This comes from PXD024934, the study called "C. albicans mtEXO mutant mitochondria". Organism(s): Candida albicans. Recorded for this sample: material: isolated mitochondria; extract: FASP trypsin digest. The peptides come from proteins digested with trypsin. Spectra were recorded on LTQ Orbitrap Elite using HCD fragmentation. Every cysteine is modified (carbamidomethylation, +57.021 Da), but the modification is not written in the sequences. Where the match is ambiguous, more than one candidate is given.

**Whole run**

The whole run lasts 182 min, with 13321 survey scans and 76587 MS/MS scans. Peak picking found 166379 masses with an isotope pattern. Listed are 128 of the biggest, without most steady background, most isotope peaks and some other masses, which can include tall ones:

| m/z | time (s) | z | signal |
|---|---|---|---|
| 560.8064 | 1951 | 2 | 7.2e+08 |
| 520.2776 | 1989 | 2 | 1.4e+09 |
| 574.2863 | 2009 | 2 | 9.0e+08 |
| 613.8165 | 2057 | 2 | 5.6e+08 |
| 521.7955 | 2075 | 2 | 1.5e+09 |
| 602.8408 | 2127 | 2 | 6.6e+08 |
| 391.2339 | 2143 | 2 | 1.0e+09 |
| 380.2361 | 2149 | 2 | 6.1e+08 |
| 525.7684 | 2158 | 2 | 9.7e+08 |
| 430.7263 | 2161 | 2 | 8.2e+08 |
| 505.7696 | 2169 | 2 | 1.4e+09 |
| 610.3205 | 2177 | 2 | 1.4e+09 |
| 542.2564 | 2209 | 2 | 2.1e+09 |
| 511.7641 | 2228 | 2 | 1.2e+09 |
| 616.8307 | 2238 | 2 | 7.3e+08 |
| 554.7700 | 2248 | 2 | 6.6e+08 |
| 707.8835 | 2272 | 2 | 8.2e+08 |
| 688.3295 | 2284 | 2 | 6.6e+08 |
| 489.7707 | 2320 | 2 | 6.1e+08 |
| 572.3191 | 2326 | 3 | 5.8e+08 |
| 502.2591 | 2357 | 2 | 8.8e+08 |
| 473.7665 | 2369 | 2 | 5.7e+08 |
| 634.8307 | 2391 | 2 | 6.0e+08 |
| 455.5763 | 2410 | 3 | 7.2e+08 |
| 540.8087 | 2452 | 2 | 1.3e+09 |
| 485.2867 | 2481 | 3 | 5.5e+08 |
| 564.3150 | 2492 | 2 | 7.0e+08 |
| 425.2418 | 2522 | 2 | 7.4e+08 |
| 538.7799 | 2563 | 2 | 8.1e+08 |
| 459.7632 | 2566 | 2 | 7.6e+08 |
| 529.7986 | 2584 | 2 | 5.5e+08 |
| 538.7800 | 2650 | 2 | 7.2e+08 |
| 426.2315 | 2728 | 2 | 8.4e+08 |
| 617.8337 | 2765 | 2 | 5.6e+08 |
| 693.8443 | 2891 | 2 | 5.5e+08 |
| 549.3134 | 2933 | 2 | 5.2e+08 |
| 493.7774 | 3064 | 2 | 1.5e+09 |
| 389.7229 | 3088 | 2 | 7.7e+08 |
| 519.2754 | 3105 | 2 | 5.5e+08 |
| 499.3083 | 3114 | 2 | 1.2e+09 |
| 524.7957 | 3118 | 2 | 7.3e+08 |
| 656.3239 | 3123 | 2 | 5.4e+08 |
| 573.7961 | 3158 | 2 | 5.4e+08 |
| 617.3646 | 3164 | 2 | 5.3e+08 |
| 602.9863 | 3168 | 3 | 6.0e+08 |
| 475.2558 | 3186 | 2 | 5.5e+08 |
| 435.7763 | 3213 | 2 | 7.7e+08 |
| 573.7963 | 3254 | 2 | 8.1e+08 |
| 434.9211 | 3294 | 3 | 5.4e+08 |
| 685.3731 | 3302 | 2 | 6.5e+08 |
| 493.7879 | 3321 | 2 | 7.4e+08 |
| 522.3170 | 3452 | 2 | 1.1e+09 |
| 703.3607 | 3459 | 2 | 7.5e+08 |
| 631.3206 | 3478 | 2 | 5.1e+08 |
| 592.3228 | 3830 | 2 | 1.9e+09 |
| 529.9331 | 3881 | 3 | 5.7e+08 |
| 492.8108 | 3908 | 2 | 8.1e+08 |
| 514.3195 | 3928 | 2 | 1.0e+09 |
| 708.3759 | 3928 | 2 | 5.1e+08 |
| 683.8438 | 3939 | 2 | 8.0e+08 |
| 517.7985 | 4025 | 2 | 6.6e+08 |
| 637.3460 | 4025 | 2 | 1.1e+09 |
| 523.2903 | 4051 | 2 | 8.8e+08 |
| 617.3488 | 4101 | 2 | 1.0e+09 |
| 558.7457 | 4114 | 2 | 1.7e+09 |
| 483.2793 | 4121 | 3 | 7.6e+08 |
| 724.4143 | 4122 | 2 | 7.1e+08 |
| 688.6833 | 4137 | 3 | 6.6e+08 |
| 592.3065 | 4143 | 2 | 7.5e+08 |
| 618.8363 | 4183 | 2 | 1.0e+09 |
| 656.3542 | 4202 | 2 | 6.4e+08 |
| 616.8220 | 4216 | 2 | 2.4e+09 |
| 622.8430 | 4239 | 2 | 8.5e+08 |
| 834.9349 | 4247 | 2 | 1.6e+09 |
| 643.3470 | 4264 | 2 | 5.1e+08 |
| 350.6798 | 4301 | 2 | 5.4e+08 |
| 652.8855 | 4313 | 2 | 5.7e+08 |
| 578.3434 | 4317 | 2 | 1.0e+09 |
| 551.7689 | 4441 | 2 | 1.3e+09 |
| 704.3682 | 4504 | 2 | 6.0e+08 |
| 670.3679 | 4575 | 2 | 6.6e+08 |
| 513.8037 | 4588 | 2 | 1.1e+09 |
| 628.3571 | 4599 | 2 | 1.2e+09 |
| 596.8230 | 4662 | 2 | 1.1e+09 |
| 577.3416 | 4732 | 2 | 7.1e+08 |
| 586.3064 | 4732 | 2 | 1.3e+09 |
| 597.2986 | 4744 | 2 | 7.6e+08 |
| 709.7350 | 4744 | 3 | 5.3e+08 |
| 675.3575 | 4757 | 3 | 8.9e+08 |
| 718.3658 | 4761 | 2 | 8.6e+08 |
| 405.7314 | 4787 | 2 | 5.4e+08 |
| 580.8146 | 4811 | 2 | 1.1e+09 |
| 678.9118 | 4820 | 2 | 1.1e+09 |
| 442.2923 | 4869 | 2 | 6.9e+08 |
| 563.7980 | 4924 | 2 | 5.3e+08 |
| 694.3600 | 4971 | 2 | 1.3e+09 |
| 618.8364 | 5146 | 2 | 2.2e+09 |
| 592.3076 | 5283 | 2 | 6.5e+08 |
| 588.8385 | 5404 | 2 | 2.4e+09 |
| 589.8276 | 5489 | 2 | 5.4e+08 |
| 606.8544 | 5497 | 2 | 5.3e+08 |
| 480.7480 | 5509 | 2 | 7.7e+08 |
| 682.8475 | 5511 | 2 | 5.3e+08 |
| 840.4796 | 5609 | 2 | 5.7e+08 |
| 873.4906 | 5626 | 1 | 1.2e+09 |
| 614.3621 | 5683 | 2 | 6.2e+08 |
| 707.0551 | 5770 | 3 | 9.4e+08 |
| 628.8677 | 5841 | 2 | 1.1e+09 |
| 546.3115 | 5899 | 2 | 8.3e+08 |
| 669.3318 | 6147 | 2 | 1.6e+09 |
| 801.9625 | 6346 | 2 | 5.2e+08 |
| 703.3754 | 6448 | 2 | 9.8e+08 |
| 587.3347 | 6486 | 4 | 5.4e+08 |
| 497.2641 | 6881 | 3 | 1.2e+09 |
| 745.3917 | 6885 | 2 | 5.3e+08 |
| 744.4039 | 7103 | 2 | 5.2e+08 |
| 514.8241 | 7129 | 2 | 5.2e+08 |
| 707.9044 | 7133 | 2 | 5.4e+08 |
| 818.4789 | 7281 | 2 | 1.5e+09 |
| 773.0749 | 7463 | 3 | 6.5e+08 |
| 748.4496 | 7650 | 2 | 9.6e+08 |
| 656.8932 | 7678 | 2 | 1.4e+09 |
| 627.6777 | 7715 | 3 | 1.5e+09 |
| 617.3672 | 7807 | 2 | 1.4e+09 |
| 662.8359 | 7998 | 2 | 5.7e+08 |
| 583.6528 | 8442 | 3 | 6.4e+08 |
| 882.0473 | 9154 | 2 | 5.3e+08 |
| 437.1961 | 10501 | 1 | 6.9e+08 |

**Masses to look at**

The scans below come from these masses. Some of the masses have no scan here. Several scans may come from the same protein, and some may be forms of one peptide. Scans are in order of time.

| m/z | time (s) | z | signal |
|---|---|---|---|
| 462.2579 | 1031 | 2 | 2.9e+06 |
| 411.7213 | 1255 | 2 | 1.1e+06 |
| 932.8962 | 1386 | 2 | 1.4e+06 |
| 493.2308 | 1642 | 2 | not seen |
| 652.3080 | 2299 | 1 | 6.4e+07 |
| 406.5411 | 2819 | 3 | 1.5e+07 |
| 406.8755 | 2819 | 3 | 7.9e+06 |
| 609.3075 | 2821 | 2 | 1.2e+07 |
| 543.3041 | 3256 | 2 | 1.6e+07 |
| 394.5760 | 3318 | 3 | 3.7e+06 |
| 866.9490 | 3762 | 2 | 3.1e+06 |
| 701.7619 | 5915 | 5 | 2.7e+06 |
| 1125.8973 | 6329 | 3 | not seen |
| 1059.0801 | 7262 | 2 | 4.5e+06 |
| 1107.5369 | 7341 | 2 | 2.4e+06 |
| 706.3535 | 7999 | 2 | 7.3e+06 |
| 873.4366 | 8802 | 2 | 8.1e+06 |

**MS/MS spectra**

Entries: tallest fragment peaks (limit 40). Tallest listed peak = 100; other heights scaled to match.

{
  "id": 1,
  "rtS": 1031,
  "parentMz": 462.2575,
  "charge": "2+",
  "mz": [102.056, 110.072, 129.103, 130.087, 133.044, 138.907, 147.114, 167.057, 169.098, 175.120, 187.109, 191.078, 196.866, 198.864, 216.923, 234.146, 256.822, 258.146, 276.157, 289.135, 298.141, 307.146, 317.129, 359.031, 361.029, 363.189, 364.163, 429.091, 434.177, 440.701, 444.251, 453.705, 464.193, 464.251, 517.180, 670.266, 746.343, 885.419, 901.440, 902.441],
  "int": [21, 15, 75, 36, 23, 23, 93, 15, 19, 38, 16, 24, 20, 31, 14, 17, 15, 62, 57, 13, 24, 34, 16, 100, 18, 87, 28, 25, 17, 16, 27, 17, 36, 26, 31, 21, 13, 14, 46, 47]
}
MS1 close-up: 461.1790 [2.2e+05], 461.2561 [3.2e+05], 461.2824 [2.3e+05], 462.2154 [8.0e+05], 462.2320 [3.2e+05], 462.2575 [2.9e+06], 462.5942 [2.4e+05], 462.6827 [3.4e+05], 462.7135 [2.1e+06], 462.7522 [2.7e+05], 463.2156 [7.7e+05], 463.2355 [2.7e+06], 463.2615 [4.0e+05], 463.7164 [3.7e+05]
Ion assignments: none
Call: unassigned

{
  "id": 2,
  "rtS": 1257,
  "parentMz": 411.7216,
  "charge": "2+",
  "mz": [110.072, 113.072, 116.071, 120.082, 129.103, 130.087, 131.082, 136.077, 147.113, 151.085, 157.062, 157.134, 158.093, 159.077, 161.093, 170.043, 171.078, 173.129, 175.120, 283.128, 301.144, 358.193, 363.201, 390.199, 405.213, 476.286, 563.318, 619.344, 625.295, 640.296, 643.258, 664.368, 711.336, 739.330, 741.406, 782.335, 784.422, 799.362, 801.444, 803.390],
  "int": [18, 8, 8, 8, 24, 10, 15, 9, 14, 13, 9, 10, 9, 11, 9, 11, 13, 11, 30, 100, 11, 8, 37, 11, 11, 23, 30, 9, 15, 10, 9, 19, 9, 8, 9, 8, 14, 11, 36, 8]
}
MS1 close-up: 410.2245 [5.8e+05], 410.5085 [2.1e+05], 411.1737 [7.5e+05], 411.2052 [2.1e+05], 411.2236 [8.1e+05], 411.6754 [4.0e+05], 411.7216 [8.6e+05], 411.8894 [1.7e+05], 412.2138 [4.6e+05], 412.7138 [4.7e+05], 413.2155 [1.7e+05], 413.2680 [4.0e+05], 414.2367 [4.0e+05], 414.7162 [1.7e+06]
Ion assignments:
y3	363.20
y1	175.12
y5	563.32
y4	476.29
y6	664.37
a2	131.08
b2	159.08
y1-NH3	158.09
Call: ASTSLSTR (very high, 99%)
Source protein: Uncharacterized protein (CAALFM_C112250CA, Q5A3N2)

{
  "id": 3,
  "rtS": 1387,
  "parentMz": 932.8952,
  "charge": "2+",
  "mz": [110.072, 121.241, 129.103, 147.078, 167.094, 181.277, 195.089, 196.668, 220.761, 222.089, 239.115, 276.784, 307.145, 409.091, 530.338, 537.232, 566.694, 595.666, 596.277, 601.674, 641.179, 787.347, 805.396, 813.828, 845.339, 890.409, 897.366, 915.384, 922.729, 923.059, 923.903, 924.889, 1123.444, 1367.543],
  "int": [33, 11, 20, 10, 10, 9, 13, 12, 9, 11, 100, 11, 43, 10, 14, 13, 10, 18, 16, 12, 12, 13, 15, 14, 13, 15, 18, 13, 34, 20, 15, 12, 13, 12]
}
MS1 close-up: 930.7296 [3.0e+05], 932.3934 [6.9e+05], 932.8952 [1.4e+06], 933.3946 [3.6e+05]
Ion assignments: none
Call: no confident match

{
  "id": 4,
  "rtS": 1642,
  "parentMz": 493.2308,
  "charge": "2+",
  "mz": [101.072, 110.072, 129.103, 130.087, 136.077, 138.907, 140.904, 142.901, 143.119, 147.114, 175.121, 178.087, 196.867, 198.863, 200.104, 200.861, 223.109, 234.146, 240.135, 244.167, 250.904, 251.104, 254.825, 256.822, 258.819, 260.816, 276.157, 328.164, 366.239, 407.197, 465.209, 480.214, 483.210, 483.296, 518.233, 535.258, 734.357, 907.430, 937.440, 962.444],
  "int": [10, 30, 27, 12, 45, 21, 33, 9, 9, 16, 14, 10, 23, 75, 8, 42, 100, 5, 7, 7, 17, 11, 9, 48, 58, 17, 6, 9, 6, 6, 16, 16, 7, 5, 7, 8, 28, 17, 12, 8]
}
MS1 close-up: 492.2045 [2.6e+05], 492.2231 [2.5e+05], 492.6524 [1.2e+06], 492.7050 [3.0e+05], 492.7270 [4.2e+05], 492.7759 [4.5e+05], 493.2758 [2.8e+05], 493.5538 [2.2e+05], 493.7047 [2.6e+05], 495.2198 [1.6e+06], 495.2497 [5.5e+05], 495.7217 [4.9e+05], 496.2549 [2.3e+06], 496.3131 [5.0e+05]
Ion assignments:
a2	223.11
Y immonium	136.08
y6	734.36
y1-H2O	129.10
y1	147.11
y1-NH3	130.09
b2	251.10
Q immonium	101.07
internal AQQ	328.16
y4	535.26
y4-NH3	518.23
y2	276.16
y3	407.20
Call: SYAQQMEK picked at isotope +1 (high, 90%)
Source protein: Uncharacterized protein (CAALFM_C112250CA, Q5A3N2)

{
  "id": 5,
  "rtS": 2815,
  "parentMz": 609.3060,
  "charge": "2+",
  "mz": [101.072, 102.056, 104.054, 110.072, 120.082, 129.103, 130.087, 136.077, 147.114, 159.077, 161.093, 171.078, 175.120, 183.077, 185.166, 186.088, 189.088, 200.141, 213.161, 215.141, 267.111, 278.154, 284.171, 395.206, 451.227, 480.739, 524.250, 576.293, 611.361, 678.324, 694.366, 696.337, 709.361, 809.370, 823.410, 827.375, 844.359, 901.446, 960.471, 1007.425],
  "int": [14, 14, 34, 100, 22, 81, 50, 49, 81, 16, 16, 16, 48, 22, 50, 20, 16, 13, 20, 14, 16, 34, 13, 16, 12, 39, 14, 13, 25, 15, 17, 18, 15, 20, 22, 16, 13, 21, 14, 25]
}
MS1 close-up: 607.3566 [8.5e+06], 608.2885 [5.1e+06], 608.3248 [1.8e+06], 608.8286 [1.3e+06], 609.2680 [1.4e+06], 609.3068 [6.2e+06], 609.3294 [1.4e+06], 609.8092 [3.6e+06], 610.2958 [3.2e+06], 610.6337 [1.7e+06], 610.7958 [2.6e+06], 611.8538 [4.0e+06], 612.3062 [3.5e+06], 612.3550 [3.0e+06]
Ion assignments:
H immonium	110.07
y1-H2O	129.10
y1	147.11
y1-NH3	130.09
y8(2+)	480.74
M immonium	104.05
y2	278.15
y7	823.41
b8-H2O	809.37
b7	696.34
y6	694.37
internal HE	267.11
b8	827.38
b2	159.08
b4	395.21
b7-H2O	678.32
E immonium	102.06
y8	960.47
b5	524.25
Call: ASVHEATMLMK (very high, 99%)
Source protein: Uncharacterized protein (CAALFM_C112250CA, Q5A3N2)

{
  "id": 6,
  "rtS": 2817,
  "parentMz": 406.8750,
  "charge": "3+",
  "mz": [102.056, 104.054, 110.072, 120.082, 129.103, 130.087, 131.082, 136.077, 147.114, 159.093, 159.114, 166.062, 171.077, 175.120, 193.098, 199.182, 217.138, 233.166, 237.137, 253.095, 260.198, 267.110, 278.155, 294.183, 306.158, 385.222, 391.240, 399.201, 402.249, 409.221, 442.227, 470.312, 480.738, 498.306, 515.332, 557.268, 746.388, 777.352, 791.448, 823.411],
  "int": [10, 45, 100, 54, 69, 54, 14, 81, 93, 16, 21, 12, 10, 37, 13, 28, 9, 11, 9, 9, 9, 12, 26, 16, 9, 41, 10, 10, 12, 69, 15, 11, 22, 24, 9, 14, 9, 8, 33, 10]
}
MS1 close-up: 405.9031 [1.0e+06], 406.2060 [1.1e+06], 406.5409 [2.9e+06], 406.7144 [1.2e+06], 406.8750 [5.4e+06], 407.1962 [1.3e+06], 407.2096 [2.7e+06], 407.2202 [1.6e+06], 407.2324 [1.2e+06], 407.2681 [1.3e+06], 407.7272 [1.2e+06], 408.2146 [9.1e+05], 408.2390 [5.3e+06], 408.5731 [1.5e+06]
Ion assignments:
H immonium	110.07
y1	147.11
y1-H2O	129.10
y1-NH3	130.09
M immonium	104.05
y2	278.16
y8(2+)	480.74
a2	131.08
y7	823.41
E immonium	102.06
y3	391.24
Call: ASVHEATMLMK picked at isotope +1 (very high, 99%)
Source protein: Uncharacterized protein (CAALFM_C112250CA, Q5A3N2)

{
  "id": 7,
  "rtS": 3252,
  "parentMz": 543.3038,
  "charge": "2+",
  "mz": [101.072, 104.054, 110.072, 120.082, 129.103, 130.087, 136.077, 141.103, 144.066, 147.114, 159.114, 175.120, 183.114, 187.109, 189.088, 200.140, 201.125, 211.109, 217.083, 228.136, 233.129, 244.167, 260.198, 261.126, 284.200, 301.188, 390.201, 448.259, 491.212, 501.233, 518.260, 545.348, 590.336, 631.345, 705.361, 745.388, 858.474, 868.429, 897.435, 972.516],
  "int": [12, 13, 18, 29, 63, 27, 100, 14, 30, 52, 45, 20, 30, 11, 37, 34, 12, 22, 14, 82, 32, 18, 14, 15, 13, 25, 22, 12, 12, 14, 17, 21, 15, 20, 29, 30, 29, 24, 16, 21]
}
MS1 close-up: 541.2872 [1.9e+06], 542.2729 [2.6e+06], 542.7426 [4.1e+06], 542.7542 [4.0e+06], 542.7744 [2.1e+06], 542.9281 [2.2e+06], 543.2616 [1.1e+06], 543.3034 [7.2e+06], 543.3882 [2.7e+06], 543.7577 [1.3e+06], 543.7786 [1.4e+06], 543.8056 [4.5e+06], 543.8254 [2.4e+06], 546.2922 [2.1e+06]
Ion assignments:
b2	228.14
y1-H2O	129.10
y1	147.11
a2	200.14
y6	745.39
y7	858.47
y1-NH3	130.09
y3	390.20
b2-NH3	211.11
y8	972.52
y5	631.35
y4	518.26
y4-NH3	501.23
Q immonium	101.07
Call: INLNLQNEK (very high, 99%)
Source protein: Uncharacterized protein (CAALFM_C112250CA, Q5A3N2)

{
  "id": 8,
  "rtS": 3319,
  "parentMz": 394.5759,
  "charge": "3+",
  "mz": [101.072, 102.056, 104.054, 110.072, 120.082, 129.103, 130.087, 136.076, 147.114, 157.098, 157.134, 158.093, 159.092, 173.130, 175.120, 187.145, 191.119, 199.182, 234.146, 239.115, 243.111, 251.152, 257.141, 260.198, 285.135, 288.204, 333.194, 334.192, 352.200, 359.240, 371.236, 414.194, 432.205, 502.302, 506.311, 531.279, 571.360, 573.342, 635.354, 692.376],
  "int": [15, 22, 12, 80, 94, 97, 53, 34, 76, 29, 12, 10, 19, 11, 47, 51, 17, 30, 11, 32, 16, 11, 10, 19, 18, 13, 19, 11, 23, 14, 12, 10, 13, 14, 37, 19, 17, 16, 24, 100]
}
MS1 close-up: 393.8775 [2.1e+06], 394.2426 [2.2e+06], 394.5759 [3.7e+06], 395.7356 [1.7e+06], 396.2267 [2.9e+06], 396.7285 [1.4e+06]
Ion assignments:
y1-H2O	129.10
H immonium	110.07
y1	147.11
y1-NH3	130.09
a2	187.15
b3	352.20
y2	260.20
Q immonium	101.07
y4	502.30
b3-H2O	334.19
Call: LTHITLNQIK picked at isotope +1 (moderate, 80%); alternatively other (very low, 20%)
Source protein: Uncharacterized protein (CAALFM_C112250CA, Q5A3N2), if the peptide is right

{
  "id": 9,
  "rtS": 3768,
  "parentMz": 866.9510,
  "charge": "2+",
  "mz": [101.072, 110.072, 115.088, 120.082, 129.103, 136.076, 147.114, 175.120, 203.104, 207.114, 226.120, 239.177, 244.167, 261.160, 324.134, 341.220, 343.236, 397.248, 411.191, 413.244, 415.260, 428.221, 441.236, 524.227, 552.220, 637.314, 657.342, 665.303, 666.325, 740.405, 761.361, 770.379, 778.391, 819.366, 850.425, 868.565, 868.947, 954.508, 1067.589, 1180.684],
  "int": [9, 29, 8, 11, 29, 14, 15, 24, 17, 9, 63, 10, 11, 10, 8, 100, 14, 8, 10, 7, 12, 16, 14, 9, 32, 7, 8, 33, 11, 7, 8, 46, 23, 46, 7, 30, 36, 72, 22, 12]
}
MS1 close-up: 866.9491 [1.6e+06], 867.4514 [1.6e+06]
Ion assignments:
y1-H2O	129.10
H immonium	110.07
y10	1067.59
y1	147.11
y11	1180.68
b3	324.13
Call: DAHNDIDDVVGPPLKK (low, 55%); alternatively PNSIFGGHTRGLFSSR (very low, 10%); alternatively other (very low, 35%)
More than one sequence is compatible with the scan.
Source protein: Cytochrome c lysine N-methyltransferase (CTM1, A0A1D8PU71), if the peptide is right

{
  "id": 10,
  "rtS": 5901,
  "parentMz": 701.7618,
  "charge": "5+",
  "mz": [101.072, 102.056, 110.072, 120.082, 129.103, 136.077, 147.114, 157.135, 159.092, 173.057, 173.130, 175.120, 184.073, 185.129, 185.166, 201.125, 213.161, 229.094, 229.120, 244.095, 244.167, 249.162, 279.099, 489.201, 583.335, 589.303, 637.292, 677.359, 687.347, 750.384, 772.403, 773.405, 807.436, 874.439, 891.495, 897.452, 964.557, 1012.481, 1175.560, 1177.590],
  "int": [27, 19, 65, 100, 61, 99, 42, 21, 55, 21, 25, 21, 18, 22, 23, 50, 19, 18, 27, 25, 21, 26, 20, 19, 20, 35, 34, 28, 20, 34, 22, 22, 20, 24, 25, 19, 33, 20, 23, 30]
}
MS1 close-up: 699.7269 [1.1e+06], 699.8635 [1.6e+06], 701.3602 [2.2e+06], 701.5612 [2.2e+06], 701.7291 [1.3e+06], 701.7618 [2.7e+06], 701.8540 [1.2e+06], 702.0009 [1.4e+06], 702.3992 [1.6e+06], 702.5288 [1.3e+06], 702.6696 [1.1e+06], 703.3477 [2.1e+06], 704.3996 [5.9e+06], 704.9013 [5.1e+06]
Ion assignments:
F immonium	120.08
Y immonium	136.08
H immonium	110.07
y1-H2O	129.10
y1	147.11
y20-H2O(2+)	1177.59
Q immonium	101.07
y12(2+)	773.41
b14(2+)	772.40
b12(2+)	687.35
b7	807.44
E immonium	102.06
Call: KLHEALDSVHNEIGVGEQPHHVFQYFETLK picked at isotope +3 (low, 60%); alternatively other (low, 40%)
Source protein: Uncharacterized protein (CAALFM_C112250CA, Q5A3N2), if the peptide is right

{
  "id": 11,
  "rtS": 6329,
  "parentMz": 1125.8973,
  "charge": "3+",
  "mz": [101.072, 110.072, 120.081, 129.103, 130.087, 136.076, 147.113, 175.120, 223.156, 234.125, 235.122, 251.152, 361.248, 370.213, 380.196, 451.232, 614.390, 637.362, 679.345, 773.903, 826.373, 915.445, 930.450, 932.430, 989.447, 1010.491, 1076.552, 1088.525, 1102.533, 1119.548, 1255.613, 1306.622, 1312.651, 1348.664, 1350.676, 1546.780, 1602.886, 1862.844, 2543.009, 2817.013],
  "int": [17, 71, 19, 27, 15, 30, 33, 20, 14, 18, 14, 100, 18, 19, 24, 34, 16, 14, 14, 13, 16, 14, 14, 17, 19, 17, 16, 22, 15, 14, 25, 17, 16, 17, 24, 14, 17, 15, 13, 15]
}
Ion assignments:
b2	251.15
H immonium	110.07
b4	451.23
y1	147.11
Y immonium	136.08
y1-H2O	129.10
y21(2+)	1255.61
b3	380.20
F immonium	120.08
y3	361.25
Q immonium	101.07
y23(2+)	1348.66
y10	1312.65
y8	1076.55
y1-NH3	130.09
internal PH	235.12
p-H2O(3+)	1119.55
b6	679.35
y5	637.36
y12	1546.78
a2	223.16
y12(2+)	773.90
Call: LHEALDSVHNEIGVGEQPHHVFQ(deam)YFETLK picked at isotope +1 (high, 90%)
Source protein: Uncharacterized protein (CAALFM_C112250CA, Q5A3N2)

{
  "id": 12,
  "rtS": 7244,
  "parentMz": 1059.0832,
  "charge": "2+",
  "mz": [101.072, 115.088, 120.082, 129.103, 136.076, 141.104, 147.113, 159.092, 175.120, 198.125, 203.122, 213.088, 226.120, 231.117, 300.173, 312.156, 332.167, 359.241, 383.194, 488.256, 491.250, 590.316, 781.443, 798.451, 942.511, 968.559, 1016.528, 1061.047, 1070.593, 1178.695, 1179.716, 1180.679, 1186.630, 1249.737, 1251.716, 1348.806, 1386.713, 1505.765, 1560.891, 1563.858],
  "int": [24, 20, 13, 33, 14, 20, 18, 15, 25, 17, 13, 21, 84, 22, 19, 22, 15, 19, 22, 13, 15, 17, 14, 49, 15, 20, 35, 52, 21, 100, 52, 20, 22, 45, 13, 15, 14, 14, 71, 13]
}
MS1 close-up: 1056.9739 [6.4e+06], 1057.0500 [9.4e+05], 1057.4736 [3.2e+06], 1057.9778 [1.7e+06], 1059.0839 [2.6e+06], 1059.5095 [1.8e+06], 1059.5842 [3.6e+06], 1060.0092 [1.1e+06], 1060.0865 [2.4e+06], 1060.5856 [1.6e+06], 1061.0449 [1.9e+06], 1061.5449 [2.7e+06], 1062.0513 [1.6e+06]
Ion assignments:
y11	1178.70
y15	1560.89
y7	798.45
y12	1249.74
y1	175.12
Q immonium	101.07
b2	231.12
internal PDVA	383.19
internal PDV	312.16
y9	968.56
y3	359.24
y13	1348.81
b3	332.17
a2	203.12
Call: VMTPQPDVAPIGLPVQDALR (very high, 99%)
Source protein: Uncharacterized protein (CAALFM_C112250CA, Q5A3N2)

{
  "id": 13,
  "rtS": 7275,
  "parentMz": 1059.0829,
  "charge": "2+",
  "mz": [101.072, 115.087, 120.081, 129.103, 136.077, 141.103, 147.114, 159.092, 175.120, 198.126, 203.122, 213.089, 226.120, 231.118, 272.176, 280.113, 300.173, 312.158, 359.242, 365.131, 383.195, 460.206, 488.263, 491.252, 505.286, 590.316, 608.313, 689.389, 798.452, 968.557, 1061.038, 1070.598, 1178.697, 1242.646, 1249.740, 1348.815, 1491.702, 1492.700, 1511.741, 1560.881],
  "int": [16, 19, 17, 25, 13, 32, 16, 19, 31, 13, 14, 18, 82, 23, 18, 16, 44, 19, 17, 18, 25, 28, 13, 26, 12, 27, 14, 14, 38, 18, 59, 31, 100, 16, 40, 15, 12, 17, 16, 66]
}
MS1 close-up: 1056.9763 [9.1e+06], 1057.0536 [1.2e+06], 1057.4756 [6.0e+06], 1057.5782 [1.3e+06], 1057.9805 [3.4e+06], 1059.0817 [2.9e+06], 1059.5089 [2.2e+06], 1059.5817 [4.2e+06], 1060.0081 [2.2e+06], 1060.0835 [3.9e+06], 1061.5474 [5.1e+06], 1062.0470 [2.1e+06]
Same precursor as scan 12. Shared peaks include scan 12's y1, y3, y7, y9, y11, y12, y13 and y15.
Ion assignments:
y11	1178.70
y15	1560.88
y12	1249.74
y7	798.45
y1	175.12
internal PDVA	383.20
b2	231.12
internal PDV	312.16
y9	968.56
y3	359.24
Q immonium	101.07
y13	1348.82
a2	203.12
Call: VMTPQPDVAPIGLPVQDALR (high, 90%)
Source protein: Uncharacterized protein (CAALFM_C112250CA, Q5A3N2)

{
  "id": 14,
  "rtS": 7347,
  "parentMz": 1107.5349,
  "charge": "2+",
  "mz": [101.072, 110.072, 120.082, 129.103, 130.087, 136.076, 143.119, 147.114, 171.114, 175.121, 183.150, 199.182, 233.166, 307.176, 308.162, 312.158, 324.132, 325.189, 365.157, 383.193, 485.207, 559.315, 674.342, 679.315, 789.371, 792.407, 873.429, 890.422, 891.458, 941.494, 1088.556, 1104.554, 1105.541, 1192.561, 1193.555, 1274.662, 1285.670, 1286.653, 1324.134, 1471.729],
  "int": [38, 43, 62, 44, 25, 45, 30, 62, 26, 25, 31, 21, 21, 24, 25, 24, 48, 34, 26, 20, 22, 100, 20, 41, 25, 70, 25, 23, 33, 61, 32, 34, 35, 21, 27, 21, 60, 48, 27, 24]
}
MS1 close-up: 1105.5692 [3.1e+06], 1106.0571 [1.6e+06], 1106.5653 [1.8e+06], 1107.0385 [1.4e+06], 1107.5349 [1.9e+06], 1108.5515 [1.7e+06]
Ion assignments:
y12	1285.67
b3	325.19
b3-NH3	308.16
y1	175.12
b3-H2O	307.18
y14	1471.73
Call: NPICANAADPAGDALNLMVER picked at isotope +2 (low, 50%); alternatively other (low, 50%)
Source protein: Uncharacterized protein (CAALFM_C112250CA, Q5A3N2), if the peptide is right

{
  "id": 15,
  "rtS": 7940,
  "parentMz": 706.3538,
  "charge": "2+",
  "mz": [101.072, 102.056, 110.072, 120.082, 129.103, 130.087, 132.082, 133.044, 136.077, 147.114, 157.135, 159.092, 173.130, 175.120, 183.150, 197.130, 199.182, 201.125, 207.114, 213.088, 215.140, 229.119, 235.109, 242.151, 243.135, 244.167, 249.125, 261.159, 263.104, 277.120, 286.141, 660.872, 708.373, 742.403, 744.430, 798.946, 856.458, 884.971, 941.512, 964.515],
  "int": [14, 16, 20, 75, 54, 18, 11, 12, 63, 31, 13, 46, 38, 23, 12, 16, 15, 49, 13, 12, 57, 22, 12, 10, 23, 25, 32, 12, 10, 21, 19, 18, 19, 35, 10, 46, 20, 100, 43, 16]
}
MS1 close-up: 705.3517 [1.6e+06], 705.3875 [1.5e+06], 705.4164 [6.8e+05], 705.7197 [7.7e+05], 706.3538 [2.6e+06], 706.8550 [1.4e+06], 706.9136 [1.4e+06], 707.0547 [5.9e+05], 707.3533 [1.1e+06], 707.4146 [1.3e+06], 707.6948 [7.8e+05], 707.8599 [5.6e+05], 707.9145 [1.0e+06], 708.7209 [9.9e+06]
Ion assignments:
F immonium	120.08
Y immonium	136.08
y1-H2O	129.10
a2	249.13
y1	147.11
y2	244.17
b2	277.12
y1-NH3	130.09
a1	102.06
Call: EFLYTYGFFPK (high, 90%)
Source protein: Cytochrome c lysine N-methyltransferase (CTM1, A0A1D8PU71)

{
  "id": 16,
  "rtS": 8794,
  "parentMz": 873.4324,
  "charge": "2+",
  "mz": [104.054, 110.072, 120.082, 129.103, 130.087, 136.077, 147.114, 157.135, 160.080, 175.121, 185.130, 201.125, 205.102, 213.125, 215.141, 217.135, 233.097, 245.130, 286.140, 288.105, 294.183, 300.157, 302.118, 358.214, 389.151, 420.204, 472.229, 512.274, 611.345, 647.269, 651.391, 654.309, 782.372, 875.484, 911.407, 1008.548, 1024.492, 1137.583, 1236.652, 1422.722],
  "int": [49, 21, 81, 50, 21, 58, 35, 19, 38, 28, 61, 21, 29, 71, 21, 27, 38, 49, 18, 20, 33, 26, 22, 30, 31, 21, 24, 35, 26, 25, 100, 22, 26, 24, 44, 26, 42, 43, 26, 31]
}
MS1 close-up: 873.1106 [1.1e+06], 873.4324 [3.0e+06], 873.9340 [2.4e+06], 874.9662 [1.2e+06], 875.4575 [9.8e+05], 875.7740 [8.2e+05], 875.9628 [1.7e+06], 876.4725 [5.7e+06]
Ion assignments:
y5	651.39
F immonium	120.08
y1-H2O	129.10
M immonium	104.05
b2	233.10
y1	147.11
y2	294.18
b4-H2O	389.15
internal IPF	358.21
a2	205.10
y8	1008.55
b3-H2O	302.12
y1-NH3	130.09
Call: MTSSMTVDEIPFIFK (high, 90%)
Source protein: Uncharacterized protein (CAALFM_C112250CA, Q5A3N2)

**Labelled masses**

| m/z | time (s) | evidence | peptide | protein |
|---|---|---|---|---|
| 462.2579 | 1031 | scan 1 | unknown | - |
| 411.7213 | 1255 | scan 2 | ASTSLSTR | Uncharacterized protein (Q5A3N2) |
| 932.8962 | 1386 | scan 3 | unknown | - |
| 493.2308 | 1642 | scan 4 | SYAQQMEK picked at isotope +1 | Uncharacterized protein (Q5A3N2) |
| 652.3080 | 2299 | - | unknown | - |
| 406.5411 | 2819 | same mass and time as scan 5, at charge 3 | ASVHEATMLMK | Uncharacterized protein (Q5A3N2) |
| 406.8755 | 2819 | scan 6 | ASVHEATMLMK picked at isotope +1 | Uncharacterized protein (Q5A3N2) |
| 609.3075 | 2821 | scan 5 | ASVHEATMLMK | Uncharacterized protein (Q5A3N2) |
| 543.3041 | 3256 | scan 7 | INLNLQNEK | Uncharacterized protein (Q5A3N2) |
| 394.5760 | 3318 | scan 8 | LTHITLNQIK picked at isotope +1 (uncertain) | Uncharacterized protein (Q5A3N2), if the peptide is right |
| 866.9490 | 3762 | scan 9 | DAHNDIDDVVGPPLKK (uncertain) | CTM1, if the peptide is right |
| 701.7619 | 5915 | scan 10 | KLHEALDSVHNEIGVGEQPHHVFQYFETLK picked at isotope +3 (uncertain) | Uncharacterized protein (Q5A3N2), if the peptide is right |
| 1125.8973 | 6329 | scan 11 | LHEALDSVHNEIGVGEQPHHVFQ(deam)YFETLK picked at isotope +1 | Uncharacterized protein (Q5A3N2) |
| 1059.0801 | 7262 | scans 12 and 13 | VMTPQPDVAPIGLPVQDALR | Uncharacterized protein (Q5A3N2) |
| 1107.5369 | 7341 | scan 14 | NPICANAADPAGDALNLMVER picked at isotope +2 (uncertain) | Uncharacterized protein (Q5A3N2), if the peptide is right |
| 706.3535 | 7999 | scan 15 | EFLYTYGFFPK | CTM1 |
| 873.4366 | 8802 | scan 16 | MTSSMTVDEIPFIFK | Uncharacterized protein (Q5A3N2) |

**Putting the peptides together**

- Scans 2, 4, 5, 6, 7, 11, 12, 13 and 16: 7 peptides of Uncharacterized protein (CAALFM_C112250CA, Q5A3N2). These scans cover residues 33-40, 165-172, 183-211, 236-246, 290-309, 437-451 and 532-540 of its 605 residues. Scans 8, 10 and 14 may belong here too.